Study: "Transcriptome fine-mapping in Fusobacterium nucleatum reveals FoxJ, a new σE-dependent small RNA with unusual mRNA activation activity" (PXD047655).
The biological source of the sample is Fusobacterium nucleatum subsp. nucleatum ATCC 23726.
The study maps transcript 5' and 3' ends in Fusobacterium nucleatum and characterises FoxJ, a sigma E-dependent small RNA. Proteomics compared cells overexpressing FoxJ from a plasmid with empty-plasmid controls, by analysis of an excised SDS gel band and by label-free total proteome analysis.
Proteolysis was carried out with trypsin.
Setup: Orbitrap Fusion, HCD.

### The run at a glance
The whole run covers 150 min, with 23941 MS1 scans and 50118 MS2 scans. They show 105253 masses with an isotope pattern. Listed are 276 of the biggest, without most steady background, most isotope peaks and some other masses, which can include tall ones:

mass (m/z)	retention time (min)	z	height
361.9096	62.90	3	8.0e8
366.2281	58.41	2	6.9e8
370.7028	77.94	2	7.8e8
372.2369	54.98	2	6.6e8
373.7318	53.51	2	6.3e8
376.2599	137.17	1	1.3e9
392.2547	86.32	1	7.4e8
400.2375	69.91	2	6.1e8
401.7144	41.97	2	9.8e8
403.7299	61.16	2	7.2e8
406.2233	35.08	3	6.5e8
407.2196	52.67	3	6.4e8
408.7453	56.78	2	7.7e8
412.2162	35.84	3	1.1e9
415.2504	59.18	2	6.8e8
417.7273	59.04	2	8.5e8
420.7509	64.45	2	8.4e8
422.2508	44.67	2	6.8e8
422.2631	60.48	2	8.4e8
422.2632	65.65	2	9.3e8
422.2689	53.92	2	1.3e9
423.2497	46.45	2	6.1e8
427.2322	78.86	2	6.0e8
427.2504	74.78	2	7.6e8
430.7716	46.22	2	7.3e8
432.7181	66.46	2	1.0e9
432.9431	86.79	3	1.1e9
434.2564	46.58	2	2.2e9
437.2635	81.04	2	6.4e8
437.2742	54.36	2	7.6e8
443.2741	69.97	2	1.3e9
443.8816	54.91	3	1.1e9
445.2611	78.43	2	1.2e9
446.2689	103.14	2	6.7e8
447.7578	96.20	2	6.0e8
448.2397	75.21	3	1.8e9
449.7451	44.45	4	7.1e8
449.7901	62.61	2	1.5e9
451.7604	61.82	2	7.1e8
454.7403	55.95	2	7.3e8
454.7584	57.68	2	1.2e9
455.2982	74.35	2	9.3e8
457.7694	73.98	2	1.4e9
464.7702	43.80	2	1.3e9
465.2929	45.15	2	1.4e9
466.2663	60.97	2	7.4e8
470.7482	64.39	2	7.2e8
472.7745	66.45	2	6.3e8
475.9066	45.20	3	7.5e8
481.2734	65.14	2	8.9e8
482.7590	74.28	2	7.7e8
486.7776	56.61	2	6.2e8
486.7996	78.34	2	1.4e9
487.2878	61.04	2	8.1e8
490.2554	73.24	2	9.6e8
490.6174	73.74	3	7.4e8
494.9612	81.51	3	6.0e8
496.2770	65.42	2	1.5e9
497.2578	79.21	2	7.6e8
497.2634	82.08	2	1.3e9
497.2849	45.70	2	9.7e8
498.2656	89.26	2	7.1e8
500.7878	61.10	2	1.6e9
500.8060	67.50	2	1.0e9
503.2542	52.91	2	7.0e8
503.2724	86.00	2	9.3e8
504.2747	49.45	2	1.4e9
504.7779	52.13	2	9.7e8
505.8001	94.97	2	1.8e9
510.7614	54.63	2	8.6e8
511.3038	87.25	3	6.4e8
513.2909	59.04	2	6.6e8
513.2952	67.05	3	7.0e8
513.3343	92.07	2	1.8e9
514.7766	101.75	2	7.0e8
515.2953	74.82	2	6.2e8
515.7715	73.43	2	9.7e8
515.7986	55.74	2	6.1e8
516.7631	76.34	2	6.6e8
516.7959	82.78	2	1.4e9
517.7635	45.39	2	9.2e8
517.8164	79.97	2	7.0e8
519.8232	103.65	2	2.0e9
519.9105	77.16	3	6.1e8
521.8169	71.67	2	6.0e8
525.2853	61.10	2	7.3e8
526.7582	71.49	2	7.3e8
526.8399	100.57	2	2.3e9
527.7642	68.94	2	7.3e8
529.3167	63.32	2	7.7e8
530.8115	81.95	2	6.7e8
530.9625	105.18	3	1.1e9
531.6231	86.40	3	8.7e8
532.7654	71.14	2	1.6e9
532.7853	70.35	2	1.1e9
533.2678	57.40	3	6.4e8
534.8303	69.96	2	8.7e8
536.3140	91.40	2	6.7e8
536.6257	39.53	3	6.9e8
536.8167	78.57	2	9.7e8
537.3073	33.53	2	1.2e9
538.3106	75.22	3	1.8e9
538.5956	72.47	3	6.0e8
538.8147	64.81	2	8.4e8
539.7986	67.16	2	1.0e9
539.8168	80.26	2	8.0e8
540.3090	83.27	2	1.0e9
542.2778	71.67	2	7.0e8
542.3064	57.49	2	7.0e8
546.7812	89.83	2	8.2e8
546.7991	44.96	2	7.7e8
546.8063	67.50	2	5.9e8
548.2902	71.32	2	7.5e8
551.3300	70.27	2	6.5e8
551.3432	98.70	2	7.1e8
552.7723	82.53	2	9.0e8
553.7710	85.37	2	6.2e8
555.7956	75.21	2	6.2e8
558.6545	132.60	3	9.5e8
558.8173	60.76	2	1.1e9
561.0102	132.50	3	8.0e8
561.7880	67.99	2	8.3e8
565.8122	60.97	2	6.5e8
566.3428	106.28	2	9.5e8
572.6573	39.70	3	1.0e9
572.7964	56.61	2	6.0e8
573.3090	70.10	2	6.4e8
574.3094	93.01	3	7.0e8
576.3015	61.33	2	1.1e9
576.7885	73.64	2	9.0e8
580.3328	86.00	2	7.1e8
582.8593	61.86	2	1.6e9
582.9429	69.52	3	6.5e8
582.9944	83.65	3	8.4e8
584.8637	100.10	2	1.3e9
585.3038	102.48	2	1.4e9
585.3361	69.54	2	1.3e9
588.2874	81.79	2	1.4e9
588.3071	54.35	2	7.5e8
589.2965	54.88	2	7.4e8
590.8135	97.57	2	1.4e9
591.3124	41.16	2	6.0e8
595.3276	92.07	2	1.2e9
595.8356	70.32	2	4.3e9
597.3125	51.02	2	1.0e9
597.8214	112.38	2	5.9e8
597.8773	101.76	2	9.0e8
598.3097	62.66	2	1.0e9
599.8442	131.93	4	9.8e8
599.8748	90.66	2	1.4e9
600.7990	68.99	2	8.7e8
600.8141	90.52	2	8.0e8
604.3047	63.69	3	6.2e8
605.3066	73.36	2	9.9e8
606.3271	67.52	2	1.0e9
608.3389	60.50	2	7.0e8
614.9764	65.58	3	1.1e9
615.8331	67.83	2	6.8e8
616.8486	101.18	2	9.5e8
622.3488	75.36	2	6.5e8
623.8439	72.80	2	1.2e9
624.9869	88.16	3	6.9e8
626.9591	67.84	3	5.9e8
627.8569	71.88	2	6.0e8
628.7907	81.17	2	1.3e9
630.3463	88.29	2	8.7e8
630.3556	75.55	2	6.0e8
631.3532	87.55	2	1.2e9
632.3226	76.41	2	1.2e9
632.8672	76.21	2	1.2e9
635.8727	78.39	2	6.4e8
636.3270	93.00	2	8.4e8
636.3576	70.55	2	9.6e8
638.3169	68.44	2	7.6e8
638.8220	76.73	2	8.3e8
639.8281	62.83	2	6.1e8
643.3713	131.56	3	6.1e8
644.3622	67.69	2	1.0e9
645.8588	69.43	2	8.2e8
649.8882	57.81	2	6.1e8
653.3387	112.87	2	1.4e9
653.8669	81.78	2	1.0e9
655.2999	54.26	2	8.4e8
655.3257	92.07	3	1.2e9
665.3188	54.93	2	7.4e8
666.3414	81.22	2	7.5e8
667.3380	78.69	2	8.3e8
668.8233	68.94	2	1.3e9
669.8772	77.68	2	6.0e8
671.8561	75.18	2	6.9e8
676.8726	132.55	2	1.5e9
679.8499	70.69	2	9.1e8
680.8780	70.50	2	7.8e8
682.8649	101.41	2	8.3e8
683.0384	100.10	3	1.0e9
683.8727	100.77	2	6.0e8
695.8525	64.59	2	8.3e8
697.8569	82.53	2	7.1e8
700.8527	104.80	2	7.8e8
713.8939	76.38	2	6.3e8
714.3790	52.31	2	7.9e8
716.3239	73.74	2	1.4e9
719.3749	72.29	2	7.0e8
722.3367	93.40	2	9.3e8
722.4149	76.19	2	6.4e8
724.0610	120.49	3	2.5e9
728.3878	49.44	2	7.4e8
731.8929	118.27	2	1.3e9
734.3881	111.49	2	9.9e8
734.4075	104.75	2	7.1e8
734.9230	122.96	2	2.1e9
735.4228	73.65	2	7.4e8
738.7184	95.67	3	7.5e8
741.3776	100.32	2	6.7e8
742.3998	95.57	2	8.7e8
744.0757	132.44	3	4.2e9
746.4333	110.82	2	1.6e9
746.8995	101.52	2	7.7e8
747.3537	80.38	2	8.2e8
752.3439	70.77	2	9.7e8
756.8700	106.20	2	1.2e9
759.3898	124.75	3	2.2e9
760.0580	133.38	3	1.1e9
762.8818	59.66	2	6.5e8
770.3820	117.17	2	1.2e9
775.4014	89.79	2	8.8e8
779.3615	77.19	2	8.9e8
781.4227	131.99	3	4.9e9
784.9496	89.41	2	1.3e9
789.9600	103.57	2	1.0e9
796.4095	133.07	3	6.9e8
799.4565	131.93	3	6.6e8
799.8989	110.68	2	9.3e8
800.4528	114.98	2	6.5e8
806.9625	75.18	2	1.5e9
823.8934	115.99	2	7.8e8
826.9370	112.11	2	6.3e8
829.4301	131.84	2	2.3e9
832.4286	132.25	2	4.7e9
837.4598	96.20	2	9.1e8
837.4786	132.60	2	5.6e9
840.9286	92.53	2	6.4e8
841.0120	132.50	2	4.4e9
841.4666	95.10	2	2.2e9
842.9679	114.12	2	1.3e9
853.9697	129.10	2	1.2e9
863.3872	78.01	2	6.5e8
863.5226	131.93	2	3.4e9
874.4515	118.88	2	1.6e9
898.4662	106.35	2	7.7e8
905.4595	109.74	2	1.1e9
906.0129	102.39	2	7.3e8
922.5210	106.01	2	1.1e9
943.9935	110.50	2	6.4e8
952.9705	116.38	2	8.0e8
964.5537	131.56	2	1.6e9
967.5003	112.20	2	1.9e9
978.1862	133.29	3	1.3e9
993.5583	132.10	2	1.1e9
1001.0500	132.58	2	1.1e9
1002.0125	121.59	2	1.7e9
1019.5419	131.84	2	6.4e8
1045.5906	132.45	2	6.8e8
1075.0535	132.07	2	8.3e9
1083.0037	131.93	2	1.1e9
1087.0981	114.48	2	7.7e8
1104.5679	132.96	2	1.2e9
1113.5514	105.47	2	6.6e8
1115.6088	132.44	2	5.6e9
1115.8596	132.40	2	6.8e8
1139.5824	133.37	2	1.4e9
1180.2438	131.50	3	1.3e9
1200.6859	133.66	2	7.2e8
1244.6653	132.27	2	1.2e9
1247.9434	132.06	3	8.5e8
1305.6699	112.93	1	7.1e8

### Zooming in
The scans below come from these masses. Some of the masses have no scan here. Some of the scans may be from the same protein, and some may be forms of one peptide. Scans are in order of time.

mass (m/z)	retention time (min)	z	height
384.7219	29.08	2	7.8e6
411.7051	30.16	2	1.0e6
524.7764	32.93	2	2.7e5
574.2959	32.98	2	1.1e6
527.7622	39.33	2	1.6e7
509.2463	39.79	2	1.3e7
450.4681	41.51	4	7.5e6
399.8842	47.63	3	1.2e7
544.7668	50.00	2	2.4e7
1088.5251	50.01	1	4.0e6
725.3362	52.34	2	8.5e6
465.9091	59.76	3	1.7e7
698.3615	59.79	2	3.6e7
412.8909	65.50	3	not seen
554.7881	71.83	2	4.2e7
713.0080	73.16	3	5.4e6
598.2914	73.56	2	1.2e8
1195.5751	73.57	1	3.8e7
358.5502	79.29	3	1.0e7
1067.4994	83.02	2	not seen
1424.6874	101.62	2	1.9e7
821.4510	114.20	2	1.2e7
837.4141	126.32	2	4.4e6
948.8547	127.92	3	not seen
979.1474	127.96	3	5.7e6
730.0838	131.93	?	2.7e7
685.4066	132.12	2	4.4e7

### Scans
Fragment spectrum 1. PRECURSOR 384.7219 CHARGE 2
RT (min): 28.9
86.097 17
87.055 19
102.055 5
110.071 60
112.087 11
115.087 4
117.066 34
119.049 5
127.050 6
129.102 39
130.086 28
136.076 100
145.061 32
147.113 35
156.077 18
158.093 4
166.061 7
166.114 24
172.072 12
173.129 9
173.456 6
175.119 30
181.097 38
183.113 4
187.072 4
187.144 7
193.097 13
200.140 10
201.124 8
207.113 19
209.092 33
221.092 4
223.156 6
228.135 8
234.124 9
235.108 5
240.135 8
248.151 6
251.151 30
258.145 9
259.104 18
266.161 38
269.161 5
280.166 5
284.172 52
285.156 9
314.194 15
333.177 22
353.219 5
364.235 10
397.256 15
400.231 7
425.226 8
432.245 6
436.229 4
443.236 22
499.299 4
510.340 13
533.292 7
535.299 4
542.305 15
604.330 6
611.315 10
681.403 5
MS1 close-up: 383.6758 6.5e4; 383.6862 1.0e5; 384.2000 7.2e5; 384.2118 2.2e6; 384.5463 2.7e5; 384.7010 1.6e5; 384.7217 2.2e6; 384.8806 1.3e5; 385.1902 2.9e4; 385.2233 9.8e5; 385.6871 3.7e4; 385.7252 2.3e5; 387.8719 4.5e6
Fragment matches:
  147.11 y1
  284.17 y2
  397.26 y3
  510.34 y4
  681.40 y6
  145.06 b2
  259.10 b3
  129.10 y1-H2O
  130.09 y1-NH3
  266.16 y2-H2O
  127.05 b2-H2O
  117.07 a2
  285.16 int(GNL)
  364.24 int(LLH)
  86.10 immonium L/I
  87.06 immonium N
  110.07 immonium H
Putative peptide: SGNLLHK
Assignment confidence: 0.99

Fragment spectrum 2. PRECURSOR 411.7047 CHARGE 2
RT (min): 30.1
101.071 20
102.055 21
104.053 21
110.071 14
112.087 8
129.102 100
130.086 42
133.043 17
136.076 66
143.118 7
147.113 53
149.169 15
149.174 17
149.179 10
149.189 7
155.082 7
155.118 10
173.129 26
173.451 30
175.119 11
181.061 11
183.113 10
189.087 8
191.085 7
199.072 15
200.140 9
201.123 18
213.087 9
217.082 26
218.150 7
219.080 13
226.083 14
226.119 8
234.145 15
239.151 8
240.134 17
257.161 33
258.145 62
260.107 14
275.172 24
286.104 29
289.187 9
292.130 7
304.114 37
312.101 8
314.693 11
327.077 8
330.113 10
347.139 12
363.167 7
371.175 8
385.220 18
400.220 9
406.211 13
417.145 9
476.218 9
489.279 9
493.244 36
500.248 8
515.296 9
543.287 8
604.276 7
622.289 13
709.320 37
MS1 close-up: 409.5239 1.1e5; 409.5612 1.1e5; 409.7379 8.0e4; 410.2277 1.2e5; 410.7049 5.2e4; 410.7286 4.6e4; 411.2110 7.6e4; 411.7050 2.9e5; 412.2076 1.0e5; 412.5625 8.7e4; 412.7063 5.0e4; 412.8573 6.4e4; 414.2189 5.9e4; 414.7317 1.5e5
Fragment matches:
  147.11 y1
  275.17 y2
  406.21 y3
  493.24 y4
  622.29 y5
  709.32 y6
  201.12 b2
  129.10 y1-H2O
  130.09 y1-NH3
  257.16 y2-H2O
  258.15 y2-NH3
  476.22 y4-NH3
  604.28 y5-H2O
  183.11 b2-H2O
  173.13 a2
  286.10 int(SES-H2O)
  304.11 int(SES)
  347.14 int(SMQ)
  101.07 immonium Q
  102.06 immonium E
  104.05 immonium M
Putative peptide: LSESMQK
Assignment confidence: 0.99

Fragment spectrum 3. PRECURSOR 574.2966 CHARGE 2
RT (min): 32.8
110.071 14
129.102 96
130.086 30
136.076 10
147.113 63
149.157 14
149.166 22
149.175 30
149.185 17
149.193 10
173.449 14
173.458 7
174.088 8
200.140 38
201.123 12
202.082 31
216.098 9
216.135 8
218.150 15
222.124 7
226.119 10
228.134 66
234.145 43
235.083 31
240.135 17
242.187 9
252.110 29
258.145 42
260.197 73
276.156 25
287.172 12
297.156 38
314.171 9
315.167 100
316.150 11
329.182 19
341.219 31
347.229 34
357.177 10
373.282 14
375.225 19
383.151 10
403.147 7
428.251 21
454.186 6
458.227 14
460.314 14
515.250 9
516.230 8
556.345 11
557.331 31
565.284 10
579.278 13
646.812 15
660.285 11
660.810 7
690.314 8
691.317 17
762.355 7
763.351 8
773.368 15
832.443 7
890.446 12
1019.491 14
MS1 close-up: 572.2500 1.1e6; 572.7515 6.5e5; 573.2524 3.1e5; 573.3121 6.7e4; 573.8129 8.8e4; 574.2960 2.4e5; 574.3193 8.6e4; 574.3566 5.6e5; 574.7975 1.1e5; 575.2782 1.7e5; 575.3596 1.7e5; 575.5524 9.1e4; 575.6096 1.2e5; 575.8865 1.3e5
Fragment matches:
  147.11 y1
  276.16 y2
  375.23 y3
  890.45 y8
  1019.49 y9
  258.15 b2
  660.29 b6
  773.37 b7
  129.10 y1-H2O
  130.09 y1-NH3
  240.14 b2-H2O
  403.15 int(DTEG)
Putative peptide: KEDTEGIVEK
Assignment confidence: 0.99

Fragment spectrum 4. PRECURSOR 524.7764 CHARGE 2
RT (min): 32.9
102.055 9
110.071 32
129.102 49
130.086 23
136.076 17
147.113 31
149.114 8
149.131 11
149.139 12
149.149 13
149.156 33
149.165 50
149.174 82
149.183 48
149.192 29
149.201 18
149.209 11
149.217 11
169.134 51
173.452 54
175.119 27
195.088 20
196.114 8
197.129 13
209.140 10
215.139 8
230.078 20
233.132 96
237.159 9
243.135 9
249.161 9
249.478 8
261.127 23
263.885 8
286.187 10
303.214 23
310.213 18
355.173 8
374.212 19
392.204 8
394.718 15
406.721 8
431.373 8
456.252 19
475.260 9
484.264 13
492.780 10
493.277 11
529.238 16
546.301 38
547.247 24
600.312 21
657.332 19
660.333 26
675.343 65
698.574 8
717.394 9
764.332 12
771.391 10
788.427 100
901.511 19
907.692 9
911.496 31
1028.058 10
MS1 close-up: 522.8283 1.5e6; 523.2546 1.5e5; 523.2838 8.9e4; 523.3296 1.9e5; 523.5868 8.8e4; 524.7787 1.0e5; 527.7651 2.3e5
Fragment matches:
  147.11 y1
  303.21 y2
  546.30 y4
  675.34 y5
  788.43 y6
  394.72 y6^2+
  901.51 y7
  261.13 b2
  374.21 b3
  129.10 y1-H2O
  130.09 y1-NH3
  286.19 y2-NH3
  657.33 y5-H2O
  197.13 b2-CH4SO
  310.21 b3-CH4SO
  233.13 a2
  492.78 precursor-CH4SO^2+
  529.24 int(ENER)
  102.06 immonium E
  493.28 precursor-CH4SO^2+ M+1
Putative peptide: M[Oxidation]LLENERK
Assignment confidence: 0.99

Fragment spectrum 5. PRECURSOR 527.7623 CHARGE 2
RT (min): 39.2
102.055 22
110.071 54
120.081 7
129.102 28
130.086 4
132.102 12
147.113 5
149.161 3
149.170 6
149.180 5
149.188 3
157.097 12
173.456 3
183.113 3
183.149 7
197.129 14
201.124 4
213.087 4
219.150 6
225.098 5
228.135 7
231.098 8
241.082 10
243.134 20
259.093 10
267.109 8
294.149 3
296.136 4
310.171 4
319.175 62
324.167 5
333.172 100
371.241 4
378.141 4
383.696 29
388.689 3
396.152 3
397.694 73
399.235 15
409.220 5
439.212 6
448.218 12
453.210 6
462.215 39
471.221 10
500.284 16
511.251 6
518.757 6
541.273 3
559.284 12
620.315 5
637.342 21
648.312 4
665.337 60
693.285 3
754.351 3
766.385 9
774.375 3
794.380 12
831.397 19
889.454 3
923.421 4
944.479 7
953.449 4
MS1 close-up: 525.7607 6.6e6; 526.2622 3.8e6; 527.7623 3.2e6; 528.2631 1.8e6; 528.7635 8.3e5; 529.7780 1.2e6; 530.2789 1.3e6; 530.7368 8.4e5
Fragment matches:
  132.10 y1
  399.24 b3
  665.34 b5
  333.17 b5^2+
  794.38 b6
  397.69 b6^2+
  923.42 b7
  462.22 b7^2+
  243.13 y2-H2O
  511.25 b4-NH3
  648.31 b5-NH3
  324.17 b5-H2O^2+
  388.69 b6-H2O^2+
  453.21 b7-H2O^2+
  371.24 a3
  637.34 a5
  766.39 a6
  518.76 precursor-H2O^2+
  231.10 int(EE-CO)
  241.08 int(EE-H2O)
  259.09 int(EE)
  267.11 int(EH)
  378.14 int(EEH-H2O)
  396.15 int(EEH)
  102.06 immonium E
  110.07 immonium H
Putative peptide: RIEEHEEI
Assignment confidence: 0.80

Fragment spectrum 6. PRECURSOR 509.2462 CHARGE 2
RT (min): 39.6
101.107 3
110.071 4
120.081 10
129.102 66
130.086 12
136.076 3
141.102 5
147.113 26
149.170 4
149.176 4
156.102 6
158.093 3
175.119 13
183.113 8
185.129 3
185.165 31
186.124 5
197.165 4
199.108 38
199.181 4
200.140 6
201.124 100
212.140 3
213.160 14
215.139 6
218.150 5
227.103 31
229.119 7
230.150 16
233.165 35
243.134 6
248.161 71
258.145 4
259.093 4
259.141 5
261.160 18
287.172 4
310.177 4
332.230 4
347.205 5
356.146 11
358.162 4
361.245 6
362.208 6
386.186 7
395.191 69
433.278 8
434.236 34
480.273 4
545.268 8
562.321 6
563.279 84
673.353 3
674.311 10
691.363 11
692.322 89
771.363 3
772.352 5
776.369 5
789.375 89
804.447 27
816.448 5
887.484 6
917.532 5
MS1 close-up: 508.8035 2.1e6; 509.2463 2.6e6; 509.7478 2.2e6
Fragment matches:
  175.12 y1
  347.21 y3
  434.24 y4
  563.28 y5
  692.32 y6
  789.38 y7
  395.19 y7^2+
  229.12 b2
  158.09 y1-NH3
  259.14 y2-NH3
  545.27 y5-H2O
  674.31 y6-H2O
  771.36 y7-H2O
  772.35 y7-NH3
  386.19 y7-H2O^2+
  201.12 a2
  199.11 int(PE-CO)
  227.10 int(PE)
  259.09 int(EE)
  356.15 int(PEE)
Putative peptide: DIPEESATR
Assignment confidence: 0.99

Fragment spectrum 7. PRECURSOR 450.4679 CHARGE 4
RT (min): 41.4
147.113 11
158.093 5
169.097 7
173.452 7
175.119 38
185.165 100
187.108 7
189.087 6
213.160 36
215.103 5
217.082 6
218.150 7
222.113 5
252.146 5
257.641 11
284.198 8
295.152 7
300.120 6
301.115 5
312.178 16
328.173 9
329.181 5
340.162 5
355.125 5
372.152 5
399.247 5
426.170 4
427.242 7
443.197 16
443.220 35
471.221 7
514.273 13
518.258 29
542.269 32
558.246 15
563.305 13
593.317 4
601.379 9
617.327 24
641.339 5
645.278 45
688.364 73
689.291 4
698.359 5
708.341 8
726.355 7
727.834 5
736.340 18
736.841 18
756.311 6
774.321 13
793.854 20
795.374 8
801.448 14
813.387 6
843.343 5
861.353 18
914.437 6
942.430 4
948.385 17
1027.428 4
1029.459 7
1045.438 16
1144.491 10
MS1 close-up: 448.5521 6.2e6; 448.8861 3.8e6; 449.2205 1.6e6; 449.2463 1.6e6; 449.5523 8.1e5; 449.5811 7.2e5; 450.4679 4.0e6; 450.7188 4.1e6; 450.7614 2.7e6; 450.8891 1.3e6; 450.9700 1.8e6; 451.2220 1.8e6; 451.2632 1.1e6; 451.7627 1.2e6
Fragment matches:
  175.12 y1
  312.18 y2
  443.22 y3
  222.11 y3^2+
  558.25 y4
  645.28 y5
  774.32 y6
  861.35 y7
  948.39 y8
  1045.44 y9
  736.34 y13^2+
  793.85 y14^2+
  213.16 b2
  158.09 y1-NH3
  295.15 y2-NH3
  756.31 y6-H2O
  843.34 y7-H2O
  1027.43 y9-H2O
  727.83 y13-NH3^2+
  185.17 a2
  187.11 int(VD-CO)
  189.09 int(SE-CO)
  215.10 int(VD)
  217.08 int(SE)
  328.17 int(GNR)
  427.24 int(GNRV)
  443.20 int(DGNR)
  736.84 y13^2+ M+1
Putative peptide: IVDGNRVPSSESDMHR
Assignment confidence: 0.99

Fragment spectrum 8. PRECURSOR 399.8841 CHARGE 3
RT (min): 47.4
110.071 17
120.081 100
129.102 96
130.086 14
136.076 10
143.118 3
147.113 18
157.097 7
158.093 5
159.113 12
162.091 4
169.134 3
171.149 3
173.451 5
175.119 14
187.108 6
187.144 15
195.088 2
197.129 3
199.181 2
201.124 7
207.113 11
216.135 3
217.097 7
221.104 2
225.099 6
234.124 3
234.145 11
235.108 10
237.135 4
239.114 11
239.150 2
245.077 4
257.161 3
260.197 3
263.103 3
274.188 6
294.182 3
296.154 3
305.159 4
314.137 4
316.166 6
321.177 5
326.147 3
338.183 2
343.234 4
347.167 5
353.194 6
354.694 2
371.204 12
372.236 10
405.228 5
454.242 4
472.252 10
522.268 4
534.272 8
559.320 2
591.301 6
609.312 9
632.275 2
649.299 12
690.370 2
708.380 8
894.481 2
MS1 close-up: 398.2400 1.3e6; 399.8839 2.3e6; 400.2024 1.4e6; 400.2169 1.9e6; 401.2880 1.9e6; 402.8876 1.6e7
Fragment matches:
  147.11 y1
  234.15 y2
  371.20 y3
  472.25 y4
  609.31 y5
  305.16 y5^2+
  708.38 y6
  354.69 y6^2+
  894.48 y8
  157.10 b2
  130.09 y1-NH3
  216.14 y2-H2O
  353.19 y3-H2O
  454.24 y4-H2O
  591.30 y5-H2O
  296.15 y5-H2O^2+
  690.37 y6-H2O
  129.10 a2
  159.11 int(SV-CO)
  187.11 int(SV)
  207.11 int(FS-CO)
  217.10 int(FS-H2O)
  221.10 int(HT-H2O)
  225.10 int(HS)
  235.11 int(FS)
  237.14 int(VH)
  239.11 int(HT)
  326.15 int(THS)
  338.18 int(VHT)
  110.07 immonium H
  120.08 immonium F
Putative peptide: GVFSVVHTHSK
Assignment confidence: 0.99

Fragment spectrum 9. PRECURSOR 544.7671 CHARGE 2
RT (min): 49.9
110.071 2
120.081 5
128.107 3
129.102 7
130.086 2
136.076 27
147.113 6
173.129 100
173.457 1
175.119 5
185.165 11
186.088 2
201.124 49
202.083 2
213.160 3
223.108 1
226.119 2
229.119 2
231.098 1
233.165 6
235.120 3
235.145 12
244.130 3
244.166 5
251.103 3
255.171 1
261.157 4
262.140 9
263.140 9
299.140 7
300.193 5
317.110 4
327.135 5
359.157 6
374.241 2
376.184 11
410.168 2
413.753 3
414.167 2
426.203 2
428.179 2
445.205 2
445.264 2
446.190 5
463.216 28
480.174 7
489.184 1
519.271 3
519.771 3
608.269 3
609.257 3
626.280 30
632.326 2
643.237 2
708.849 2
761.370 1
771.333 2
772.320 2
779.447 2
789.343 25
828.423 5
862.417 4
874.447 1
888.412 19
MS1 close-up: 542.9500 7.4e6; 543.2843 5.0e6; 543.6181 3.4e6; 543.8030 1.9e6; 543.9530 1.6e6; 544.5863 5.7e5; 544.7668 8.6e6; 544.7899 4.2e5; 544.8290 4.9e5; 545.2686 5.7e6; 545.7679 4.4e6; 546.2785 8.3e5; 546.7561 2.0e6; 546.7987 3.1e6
Fragment matches:
  147.11 y1
  262.14 y2
  376.18 y3
  463.22 y4
  626.28 y5
  789.34 y6
  888.41 y7
  201.12 b2
  300.19 b3
  129.10 y1-H2O
  130.09 y1-NH3
  244.13 y2-H2O
  359.16 y3-NH3
  445.21 y4-H2O
  446.19 y4-NH3
  223.11 y4-H2O^2+
  608.27 y5-H2O
  609.26 y5-NH3
  771.33 y6-H2O
  772.32 y6-NH3
  173.13 a2
  185.17 int(IV-CO)
  202.08 int(SN)
  213.16 int(IV)
  235.15 int(VY-CO)
  251.10 int(YS)
  263.14 int(VY)
  299.14 int(YY-CO)
  317.11 int(SND)
  327.14 int(YY)
  414.17 int(YYS)
  426.20 int(VYY)
  480.17 int(YSND)
  136.08 immonium Y
Putative peptide: SIVYYSNDK
Assignment confidence: 0.99

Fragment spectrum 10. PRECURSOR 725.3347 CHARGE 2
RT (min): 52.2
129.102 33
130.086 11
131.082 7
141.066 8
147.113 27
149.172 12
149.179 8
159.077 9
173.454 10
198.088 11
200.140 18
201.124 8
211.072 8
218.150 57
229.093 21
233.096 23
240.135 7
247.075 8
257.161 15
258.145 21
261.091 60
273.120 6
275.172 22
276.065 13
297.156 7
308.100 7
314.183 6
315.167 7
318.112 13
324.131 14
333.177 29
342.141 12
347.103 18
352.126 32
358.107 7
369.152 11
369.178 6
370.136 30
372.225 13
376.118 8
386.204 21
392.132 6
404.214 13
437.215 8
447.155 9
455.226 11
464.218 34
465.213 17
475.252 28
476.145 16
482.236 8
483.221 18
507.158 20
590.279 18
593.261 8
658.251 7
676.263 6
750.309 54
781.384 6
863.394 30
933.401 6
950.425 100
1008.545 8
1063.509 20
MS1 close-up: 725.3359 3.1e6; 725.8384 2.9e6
Fragment matches:
  147.11 y1
  275.17 y2
  404.21 y3
  475.25 y4
  590.28 y5
  750.31 y6
  863.39 y7
  950.43 y8
  1063.51 y9
  159.08 b2
  273.12 b4
  129.10 y1-H2O
  130.09 y1-NH3
  257.16 y2-H2O
  258.15 y2-NH3
  386.20 y3-H2O
  933.40 y8-NH3
  141.07 b2-H2O
  198.09 b3-H2O
  369.15 b5-H2O
  370.14 b5-NH3
  482.24 b6-H2O
  483.22 b6-NH3
  131.08 a2
  201.12 int(IS)
  229.09 int(GGN)
  276.07 int(C[Carbamidomethyl]D)
  297.16 int(NIS-H2O)
  315.17 int(NIS)
  347.10 int(C[Carbamidomethyl]DA)
  476.15 int(C[Carbamidomethyl]DAE)
Putative peptide: GTGGNISIC[Carbamidomethyl]DAEQK
Assignment confidence: 0.99

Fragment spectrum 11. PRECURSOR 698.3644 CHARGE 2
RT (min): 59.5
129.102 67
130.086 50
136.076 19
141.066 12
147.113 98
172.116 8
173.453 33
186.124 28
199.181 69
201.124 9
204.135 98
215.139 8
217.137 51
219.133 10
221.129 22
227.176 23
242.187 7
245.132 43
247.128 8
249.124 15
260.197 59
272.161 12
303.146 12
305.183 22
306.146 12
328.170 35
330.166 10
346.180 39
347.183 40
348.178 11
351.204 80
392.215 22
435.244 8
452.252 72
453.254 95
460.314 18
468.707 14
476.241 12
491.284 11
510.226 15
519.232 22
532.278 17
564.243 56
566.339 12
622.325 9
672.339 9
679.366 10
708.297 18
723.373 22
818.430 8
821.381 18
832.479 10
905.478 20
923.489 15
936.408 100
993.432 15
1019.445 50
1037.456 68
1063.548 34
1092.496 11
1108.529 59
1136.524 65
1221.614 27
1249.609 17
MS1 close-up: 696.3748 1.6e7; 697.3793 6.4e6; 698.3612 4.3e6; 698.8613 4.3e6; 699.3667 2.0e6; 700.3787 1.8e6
Fragment matches:
  147.11 y1
  260.20 y2
  460.31 y4
  832.48 y8
  564.24 b4
  708.30 b6
  821.38 b7
  936.41 b8
  468.71 b8^2+
  1037.46 b9
  519.23 b9^2+
  1136.52 b10
  1249.61 b11
  129.10 y1-H2O
  130.09 y1-NH3
  242.19 y2-H2O
  303.15 b2-NH3
  1019.45 b9-H2O
  510.23 b9-H2O^2+
  1108.53 a10
  1221.61 a11
  330.17 int(LDT)
  136.08 immonium Y
Putative peptide: YREDGSLDTVIK
Assignment confidence: 0.90

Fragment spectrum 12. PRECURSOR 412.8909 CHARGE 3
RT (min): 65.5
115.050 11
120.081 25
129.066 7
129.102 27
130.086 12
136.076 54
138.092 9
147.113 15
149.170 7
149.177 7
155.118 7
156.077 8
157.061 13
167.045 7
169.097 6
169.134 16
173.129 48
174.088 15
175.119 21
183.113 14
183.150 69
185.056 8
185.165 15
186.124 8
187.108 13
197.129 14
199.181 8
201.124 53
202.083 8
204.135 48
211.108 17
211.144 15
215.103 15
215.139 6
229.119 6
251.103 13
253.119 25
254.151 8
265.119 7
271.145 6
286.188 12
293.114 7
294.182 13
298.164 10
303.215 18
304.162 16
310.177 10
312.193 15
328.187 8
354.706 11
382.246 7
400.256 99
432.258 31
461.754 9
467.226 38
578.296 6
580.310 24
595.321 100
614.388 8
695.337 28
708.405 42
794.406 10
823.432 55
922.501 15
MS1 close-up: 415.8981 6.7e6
Fragment matches:
  147.11 y1
  303.22 y2
  432.26 y3
  595.32 y4
  298.16 y4^2+
  708.41 y5
  354.71 y5^2+
  823.43 y6
  922.50 y7
  461.75 y7^2+
  202.08 b2
  129.10 y1-H2O
  130.09 y1-NH3
  286.19 y2-NH3
  578.30 y4-NH3
  185.06 b2-NH3
  174.09 a2
  328.19 int(IVD)
  136.08 immonium Y
Putative peptide: NSIVDIYERK
Assignment confidence: 0.99

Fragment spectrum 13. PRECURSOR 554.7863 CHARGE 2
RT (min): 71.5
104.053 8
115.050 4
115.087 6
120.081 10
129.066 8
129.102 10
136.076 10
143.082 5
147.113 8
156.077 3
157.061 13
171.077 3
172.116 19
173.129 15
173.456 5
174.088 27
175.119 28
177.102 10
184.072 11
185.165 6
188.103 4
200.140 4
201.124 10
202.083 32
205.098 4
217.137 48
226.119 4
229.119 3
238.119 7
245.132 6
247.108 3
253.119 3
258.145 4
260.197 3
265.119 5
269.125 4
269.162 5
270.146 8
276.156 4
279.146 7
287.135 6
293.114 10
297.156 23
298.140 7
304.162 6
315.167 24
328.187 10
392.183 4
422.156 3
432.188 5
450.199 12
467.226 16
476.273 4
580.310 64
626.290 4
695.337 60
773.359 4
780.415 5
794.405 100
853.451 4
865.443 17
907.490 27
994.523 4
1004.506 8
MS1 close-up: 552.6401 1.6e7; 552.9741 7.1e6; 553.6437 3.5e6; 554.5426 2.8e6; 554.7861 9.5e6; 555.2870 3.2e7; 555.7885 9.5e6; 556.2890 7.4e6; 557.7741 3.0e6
Against scan 12, this peptide measures about 128.09 Da lighter. The peaks in common include that scan's b2. Shifted by that mass: scan 12's y2 to 175.12 (y1 here), y3 to 304.16 (y2 here), y4 to 467.23 (y3 here), y5 to 580.31 (y4 here), y6 to 695.34 (y5 here).
Fragment matches:
  175.12 y1
  304.16 y2
  467.23 y3
  580.31 y4
  695.34 y5
  794.41 y6
  907.49 y7
  994.52 y8
  202.08 b2
  315.17 b3
  287.14 y2-NH3
  450.20 y3-NH3
  184.07 b2-H2O
  297.16 b3-H2O
  298.14 b3-NH3
  174.09 a2
  173.13 int(SI-CO)
  201.12 int(SI)
  229.12 int(DI)
  265.12 int(YE-CO)
  293.11 int(YE)
  328.19 int(IVD)
  392.18 int(DIY)
  136.08 immonium Y
Putative peptide: NSIVDIYER
Assignment confidence: 0.99

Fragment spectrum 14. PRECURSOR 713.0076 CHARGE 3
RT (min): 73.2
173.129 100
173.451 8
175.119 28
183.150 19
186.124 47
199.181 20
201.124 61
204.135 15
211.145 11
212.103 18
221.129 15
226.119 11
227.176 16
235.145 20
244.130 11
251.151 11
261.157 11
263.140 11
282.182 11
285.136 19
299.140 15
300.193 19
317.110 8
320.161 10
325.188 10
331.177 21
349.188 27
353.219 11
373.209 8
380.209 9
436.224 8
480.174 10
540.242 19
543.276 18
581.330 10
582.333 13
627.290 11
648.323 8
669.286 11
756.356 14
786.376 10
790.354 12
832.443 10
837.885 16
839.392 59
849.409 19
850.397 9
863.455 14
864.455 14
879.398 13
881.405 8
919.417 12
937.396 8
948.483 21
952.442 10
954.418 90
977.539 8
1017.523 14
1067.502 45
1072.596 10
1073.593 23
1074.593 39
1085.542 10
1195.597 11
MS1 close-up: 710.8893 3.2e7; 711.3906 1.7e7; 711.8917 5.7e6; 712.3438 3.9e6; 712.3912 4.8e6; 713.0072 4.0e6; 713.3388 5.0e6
Against scan 9, the neutral mass is about 1048.48 Da heavier. Recurring here: that scan's b2 and b3. Shifted by that mass: scan 9's y1 to 1195.60 (y10 here).
Fragment matches:
  175.12 y1
  540.24 y4
  669.29 y5
  839.39 y7
  954.42 y8
  1067.50 y9
  1195.60 y10
  756.36 y13^2+
  837.89 y14^2+
  919.42 y15^2+
  201.12 b2
  300.19 b3
  937.40 y8-NH3
  282.18 b3-H2O
  173.13 a2
  235.15 int(VY-CO)
  244.13 int(DK)
  263.14 int(VY)
  317.11 int(SND)
  480.17 int(YSND)
Putative peptide: SIVYYSNDKIN[Deamidated]GIESYDR
Assignment confidence: 0.99

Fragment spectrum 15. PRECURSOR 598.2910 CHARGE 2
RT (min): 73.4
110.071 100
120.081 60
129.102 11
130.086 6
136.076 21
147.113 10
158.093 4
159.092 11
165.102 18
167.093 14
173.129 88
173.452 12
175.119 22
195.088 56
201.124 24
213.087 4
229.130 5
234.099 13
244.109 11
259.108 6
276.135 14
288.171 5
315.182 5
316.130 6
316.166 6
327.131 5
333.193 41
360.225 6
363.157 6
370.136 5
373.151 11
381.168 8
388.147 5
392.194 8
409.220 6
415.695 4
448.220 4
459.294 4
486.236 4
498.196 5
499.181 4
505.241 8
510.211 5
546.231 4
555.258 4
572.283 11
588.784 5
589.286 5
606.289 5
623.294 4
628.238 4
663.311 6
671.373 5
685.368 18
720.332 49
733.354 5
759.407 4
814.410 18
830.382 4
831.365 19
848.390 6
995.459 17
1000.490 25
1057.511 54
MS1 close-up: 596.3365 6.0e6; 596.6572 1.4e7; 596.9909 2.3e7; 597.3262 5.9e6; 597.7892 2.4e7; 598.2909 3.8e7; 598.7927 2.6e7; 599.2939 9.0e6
Fragment matches:
  147.11 y1
  333.19 y2
  448.22 y3
  505.24 y4
  606.29 y5
  663.31 y6
  720.33 y7
  848.39 y8
  995.46 y9
  201.12 b2
  129.10 y1-H2O
  130.09 y1-NH3
  315.18 y2-H2O
  316.17 y2-NH3
  830.38 y8-H2O
  831.37 y8-NH3
  415.70 y8-H2O^2+
  572.28 b6-H2O
  173.13 a2
  589.29 precursor-H2O^2+
  276.14 int(FQ)
  120.08 immonium F
  159.09 immonium W
Putative peptide: SIFQGGTGDWK
Assignment confidence: 0.99
Probable co-eluting peptide: HGWELYYAR (2+), giving y1 175.12, b2 195.09, b3 381.17, y3 409.22, b4 510.21, b5 623.29, y5 685.37, y6 814.41, y7 1000.49, y8 1057.51

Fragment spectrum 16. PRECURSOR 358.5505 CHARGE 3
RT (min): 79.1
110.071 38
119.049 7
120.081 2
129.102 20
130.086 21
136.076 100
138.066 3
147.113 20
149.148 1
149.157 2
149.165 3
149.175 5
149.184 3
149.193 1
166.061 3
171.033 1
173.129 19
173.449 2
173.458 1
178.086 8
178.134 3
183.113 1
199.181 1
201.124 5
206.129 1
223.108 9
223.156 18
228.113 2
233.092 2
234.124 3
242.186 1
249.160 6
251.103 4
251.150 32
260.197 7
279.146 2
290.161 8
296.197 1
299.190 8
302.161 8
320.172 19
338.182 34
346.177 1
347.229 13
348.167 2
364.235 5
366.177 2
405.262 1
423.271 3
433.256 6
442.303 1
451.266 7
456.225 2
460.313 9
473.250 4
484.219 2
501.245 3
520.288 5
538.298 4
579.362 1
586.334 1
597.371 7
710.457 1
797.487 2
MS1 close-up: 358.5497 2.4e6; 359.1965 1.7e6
Fragment matches:
  147.11 y1
  260.20 y2
  347.23 y3
  460.31 y4
  597.37 y5
  299.19 y5^2+
  710.46 y6
  797.49 y7
  129.10 y1-H2O
  130.09 y1-NH3
  242.19 y2-H2O
  442.30 y4-H2O
  579.36 y5-H2O
  346.18 b3-H2O
  249.16 a2
  173.13 int(SL-CO)
  183.11 int(SL-H2O)
  201.12 int(SL)
  223.11 int(YS-CO)
  223.16 int(LH-CO)
  233.09 int(YS-H2O)
  251.10 int(YS)
  251.15 int(LH)
  320.17 int(SLH-H2O)
  338.18 int(SLH)
  364.24 int(LHL)
  451.27 int(SLHL)
  501.25 int(YSLH)
  110.07 immonium H
  136.08 immonium Y
Putative peptide: IYSLHLSLK
Assignment confidence: 0.99

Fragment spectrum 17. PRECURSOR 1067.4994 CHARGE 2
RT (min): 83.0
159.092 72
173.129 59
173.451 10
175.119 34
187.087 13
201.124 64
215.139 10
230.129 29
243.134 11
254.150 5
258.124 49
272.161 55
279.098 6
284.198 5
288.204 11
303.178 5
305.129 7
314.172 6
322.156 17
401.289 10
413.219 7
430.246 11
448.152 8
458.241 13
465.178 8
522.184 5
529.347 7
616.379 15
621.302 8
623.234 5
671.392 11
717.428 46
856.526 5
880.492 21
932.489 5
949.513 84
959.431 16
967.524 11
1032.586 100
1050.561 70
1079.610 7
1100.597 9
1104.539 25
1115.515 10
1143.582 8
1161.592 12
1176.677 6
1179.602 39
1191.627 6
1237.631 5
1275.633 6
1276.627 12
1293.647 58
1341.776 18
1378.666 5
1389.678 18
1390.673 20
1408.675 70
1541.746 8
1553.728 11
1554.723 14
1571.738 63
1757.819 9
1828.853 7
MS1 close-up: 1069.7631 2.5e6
Fragment matches: no assignments
Putative peptide: none found

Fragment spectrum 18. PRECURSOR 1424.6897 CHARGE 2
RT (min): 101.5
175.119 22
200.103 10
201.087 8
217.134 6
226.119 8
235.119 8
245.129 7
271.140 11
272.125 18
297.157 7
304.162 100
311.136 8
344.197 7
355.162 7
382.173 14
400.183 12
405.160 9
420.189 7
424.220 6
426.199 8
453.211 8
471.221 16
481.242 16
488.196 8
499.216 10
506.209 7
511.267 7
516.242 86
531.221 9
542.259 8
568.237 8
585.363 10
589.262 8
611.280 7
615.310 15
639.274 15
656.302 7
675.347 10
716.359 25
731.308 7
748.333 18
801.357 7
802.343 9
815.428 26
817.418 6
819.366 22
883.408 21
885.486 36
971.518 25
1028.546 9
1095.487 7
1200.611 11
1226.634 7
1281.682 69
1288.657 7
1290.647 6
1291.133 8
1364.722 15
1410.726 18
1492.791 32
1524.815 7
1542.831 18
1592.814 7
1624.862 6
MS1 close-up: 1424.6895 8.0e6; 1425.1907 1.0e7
Fragment matches: no assignments
Putative peptide: no confident match
Several fragments fit a peptide of similar m/z: AGAAEAANYPFC[Carbamidomethyl]TIEPNVGVVTVPDER (2+), giving y1 175.12, b3 200.10, b4 271.14, y2 304.16, b5 400.18, b6 471.22, y4 516.24, b7 542.26, y5 615.31, b8 656.30, y6 716.36, y7 815.43, b9 819.37, y9 971.52, y12 1281.68, y13 1410.73, y15 1624.86

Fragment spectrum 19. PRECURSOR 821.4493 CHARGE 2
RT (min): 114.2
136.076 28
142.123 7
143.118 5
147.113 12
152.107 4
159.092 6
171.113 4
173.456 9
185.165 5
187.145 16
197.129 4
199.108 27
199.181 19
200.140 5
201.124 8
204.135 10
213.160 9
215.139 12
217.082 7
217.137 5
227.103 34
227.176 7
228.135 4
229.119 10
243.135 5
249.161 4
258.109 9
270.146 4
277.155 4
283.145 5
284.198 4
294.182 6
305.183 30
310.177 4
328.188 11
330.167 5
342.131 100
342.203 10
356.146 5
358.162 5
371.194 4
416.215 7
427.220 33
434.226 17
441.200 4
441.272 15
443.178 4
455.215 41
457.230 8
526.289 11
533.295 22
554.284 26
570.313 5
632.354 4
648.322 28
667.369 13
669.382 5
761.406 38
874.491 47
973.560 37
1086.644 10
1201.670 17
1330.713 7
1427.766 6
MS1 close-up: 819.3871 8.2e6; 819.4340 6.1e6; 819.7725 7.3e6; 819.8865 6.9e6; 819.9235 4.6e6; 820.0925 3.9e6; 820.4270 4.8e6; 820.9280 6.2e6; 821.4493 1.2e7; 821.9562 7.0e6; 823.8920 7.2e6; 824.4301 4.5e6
Fragment matches:
  147.11 y1
  204.14 y2
  305.18 y3
  434.23 y4
  533.30 y5
  648.32 y6
  761.41 y7
  874.49 y8
  973.56 y9
  1086.64 y10
  1201.67 y11
  1330.71 y12
  1427.77 y13
  215.14 b2
  416.22 y4-H2O
  197.13 b2-H2O
  294.18 b3-H2O
  187.15 a2
  284.20 a3
  328.19 int(DIV)
  330.17 int(VET)
  342.13 int(PED)
  342.20 int(IID)
  358.16 int(EDI)
  441.27 int(DIVI)
  443.18 int(TPED)
  455.22 int(PEDI)
  457.23 int(EDIV)
  554.28 int(PEDIV)
  667.37 int(PEDIVI)
Putative peptide: LTPEDIVIIDVETGK
Assignment confidence: 0.99

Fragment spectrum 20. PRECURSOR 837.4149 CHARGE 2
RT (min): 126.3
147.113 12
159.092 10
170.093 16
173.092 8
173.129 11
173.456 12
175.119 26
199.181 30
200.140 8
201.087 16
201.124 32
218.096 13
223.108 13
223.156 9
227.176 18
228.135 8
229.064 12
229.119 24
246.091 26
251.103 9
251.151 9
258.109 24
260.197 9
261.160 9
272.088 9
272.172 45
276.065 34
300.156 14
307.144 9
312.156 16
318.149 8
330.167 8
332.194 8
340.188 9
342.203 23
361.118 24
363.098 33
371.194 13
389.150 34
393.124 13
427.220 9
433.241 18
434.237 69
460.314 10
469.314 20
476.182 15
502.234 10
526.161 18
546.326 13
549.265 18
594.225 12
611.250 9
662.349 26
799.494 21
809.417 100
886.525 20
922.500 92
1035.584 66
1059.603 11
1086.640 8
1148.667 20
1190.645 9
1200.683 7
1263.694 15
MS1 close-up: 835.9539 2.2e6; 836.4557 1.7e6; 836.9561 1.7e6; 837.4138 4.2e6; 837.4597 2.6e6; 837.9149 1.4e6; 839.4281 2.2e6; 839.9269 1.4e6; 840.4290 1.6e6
Fragment matches:
  175.12 y1
  434.24 y4
  549.27 y5
  662.35 y6
  809.42 y7
  922.50 y8
  1035.58 y9
  1148.67 y10
  1263.69 y11
  251.10 b2
  526.16 b4
  393.12 b3-H2O
  223.11 a2
  342.20 int(DLL)
  363.10 int(SC[Carbamidomethyl]D)
  389.15 int(C[Carbamidomethyl]DL)
  476.18 int(SC[Carbamidomethyl]DL)
  502.23 int(C[Carbamidomethyl]DLL)
Putative peptide: YSC[Carbamidomethyl]DLLIFLDSATR
Assignment confidence: 0.99
Probable co-eluting peptide: NMDLNSLSPLESLLK (2+), giving y1 147.11, b2 246.09, y2 260.20, b3 361.12, y4 460.31, y7 799.49, y8 886.53, y10 1086.64, y11 1200.68

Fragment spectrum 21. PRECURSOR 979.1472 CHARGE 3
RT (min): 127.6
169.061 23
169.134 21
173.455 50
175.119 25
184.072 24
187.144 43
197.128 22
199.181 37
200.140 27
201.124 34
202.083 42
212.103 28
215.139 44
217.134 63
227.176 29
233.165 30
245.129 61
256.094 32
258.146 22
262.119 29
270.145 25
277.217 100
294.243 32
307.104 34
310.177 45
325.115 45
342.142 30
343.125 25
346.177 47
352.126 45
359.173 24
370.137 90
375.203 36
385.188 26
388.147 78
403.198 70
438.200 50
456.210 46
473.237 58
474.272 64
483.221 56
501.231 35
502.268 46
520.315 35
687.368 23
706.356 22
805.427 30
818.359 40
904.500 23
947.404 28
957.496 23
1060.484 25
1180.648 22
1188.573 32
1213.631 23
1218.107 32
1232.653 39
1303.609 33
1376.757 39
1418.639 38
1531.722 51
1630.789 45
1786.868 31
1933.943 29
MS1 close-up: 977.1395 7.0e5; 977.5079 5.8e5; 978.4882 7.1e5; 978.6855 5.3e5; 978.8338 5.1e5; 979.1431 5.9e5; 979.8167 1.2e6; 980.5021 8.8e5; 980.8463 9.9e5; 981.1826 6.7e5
Fragment matches:
  310.18 y2
  818.36 y6
  947.40 y7
  1060.48 y8
  1188.57 y9
  1303.61 y10
  1418.64 y11
  1531.72 y12
  1630.79 y13
  1786.87 y15
  1933.94 y16
  1218.11 y21^2+
  388.15 b4
  501.23 b5
  169.06 b2-H2O
  256.09 b3-H2O
  370.14 b4-H2O
  483.22 b5-H2O
  473.24 a5
  258.15 int(TGV)
  346.18 int(PFT)
  403.20 int(PFTG)
  502.27 int(PFTGV)
Putative peptide: EGSNIPFTGVFGVVIDDKIESYEEYK
Assignment confidence: 0.99

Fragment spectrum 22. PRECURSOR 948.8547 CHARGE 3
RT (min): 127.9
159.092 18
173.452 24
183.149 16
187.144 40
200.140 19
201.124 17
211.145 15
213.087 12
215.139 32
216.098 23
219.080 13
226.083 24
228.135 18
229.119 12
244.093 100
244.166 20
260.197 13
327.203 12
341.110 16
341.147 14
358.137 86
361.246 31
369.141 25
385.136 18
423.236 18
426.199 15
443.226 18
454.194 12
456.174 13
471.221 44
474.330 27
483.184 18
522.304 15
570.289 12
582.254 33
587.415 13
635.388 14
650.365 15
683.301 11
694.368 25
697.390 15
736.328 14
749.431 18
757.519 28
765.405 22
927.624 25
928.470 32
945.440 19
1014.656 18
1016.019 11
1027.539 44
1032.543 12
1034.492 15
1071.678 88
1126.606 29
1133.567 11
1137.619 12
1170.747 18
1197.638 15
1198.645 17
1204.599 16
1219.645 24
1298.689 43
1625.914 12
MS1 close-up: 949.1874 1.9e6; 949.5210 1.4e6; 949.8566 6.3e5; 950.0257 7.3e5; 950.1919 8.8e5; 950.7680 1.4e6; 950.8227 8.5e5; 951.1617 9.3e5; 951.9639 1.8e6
Fragment matches:
  260.20 y2
  361.25 y3
  474.33 y4
  587.42 y5
  757.52 y7
  927.62 y9
  1014.66 y10
  1071.68 y11
  1170.75 y12
  1625.91 y17
  244.09 b2
  358.14 b3
  471.22 b4
  570.29 b5
  1219.65 b11
  226.08 b2-H2O
  341.11 b3-NH3
  454.19 b4-NH3
  1298.69 b12-H2O
  216.10 a2
  443.23 a4
  187.14 int(LT-CO)
  200.14 int(NI-CO)
  213.09 int(PD)
  215.14 int(LT)
  228.14 int(NI)
  327.20 int(NIV)
  385.14 int(PDGD)
  423.24 int(LTAH)
  456.17 int(PDGDA)
Putative peptide: NENIVLTAHINPDGDAVGSGLGLLLTLK
Assignment confidence: 0.99

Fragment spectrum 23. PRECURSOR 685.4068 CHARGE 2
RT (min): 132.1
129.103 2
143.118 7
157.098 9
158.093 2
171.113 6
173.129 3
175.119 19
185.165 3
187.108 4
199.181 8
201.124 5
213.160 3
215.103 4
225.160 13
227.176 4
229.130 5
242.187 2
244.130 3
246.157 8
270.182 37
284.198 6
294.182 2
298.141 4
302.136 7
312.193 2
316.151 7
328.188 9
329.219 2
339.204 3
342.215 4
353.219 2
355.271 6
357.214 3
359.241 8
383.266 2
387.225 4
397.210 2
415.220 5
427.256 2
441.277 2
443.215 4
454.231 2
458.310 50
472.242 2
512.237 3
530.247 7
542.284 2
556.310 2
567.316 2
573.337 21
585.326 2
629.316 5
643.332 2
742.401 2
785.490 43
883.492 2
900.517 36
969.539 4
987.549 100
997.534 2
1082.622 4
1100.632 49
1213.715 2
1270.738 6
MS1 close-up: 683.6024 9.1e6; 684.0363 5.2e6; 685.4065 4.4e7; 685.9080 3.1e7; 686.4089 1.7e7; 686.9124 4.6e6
Fragment matches:
  175.12 y1
  246.16 y2
  359.24 y3
  458.31 y4
  573.34 y5
  785.49 y7
  900.52 y8
  987.55 y9
  1100.63 y10
  1213.72 y11
  1270.74 y12
  157.10 b2
  270.18 b3
  383.27 b4
  585.33 b6
  158.09 y1-NH3
  229.13 y2-NH3
  342.22 y3-NH3
  556.31 y5-NH3
  883.49 y8-NH3
  969.54 y9-H2O
  1082.62 y10-H2O
  567.32 b6-H2O
  129.10 a2
  242.19 a3
  355.27 a4
  143.12 int(GI-CO)
  171.11 int(GI)
  173.13 int(LS-CO)
  185.17 int(VL-CO)
  187.11 int(DV-CO)
  199.18 int(IL-CO)
  201.12 int(LS)
  213.16 int(VL)
  215.10 int(DV)
  227.18 int(IL)
  284.20 int(GIL)
  298.14 int(LSD-H2O)
  302.14 int(SDV)
  316.15 int(LSD)
  328.19 int(DVL)
  415.22 int(LSDV)
  427.26 int(VLDV)
  443.22 int(DVLD)
Putative peptide: VGILSDVLDVIAR
Assignment confidence: 0.99

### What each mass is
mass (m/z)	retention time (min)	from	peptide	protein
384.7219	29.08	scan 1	SGNLLHK	MORN repeat protein (D5RBF7)
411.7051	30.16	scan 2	LSESMQK	FN1487
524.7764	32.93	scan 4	M[Oxidation]LLENERK	fucA
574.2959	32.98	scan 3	KEDTEGIVEK	DHHA1 domain protein (D5RA55)
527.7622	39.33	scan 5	RIEEHEEI (uncertain)	fucA, if the peptide is right
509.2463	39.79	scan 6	DIPEESATR	MORN repeat protein (D5RBF7)
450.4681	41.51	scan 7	IVDGNRVPSSESDMHR	fucA
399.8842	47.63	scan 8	GVFSVVHTHSK	fucA
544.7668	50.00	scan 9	SIVYYSNDK	MORN repeat protein (D5RBF7)
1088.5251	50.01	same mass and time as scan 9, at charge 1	SIVYYSNDK	MORN repeat protein (D5RBF7)
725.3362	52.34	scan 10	GTGGNISIC[Carbamidomethyl]DAEQK	fucA
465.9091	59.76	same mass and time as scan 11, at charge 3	YREDGSLDTVIK	MORN repeat protein (D5RBF7)
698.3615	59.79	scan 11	YREDGSLDTVIK	MORN repeat protein (D5RBF7)
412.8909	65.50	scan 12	NSIVDIYERK	MORN repeat protein (D5RBF7)
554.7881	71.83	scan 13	NSIVDIYER	MORN repeat protein (D5RBF7)
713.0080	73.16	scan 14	SIVYYSNDKIN[Deamidated]GIESYDR	MORN repeat protein (D5RBF7)
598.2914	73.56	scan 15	SIFQGGTGDWK	MORN repeat protein (D5RBF7)
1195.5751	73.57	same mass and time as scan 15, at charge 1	SIFQGGTGDWK	MORN repeat protein (D5RBF7)
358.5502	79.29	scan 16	IYSLHLSLK	FN1487
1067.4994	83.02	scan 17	unknown	-
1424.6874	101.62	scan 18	unknown	-
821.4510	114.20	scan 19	LTPEDIVIIDVETGK	fucA
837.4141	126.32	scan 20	YSC[Carbamidomethyl]DLLIFLDSATR	DHHA1 domain protein (D5RA55)
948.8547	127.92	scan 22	NENIVLTAHINPDGDAVGSGLGLLLTLK	DHHA1 domain protein (D5RA55)
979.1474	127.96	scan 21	EGSNIPFTGVFGVVIDDKIESYEEYK	MORN repeat protein (D5RBF7)
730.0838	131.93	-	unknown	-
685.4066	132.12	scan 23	VGILSDVLDVIAR	FN1487

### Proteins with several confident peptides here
- Scans 1, 6, 9, 11, 12, 13, 14, 15 and 21: 9 peptides of MORN repeat protein (HMPREF0397_0542, D5RBF7). These scans cover residues 63-71, 76-85, 94-119, 163-198 and 224-235 of its 247 residues.
- Scans 2, 16 and 23: 3 peptides of UPF0735 ACT domain-containing protein FN1487 (FN1487, Q8RDM5). These scans cover residues 74-82, 85-97 and 123-129 of its 153 residues.
- Scans 3, 20 and 22: 3 peptides of DHHA1 domain protein (HMPREF0397_0090, D5RA55). These scans cover residues 18-45, 83-96 and 244-253 of its 321 residues.
- Scans 4, 7, 8, 10 and 19: 5 peptides of Putative L-ribulose-5-phosphate 4-epimerase (fucA, D5RDA7). These scans cover residues 1-8, 25-38, 52-82 and 90-100 of its 222 residues. Scan 5 may belong here too.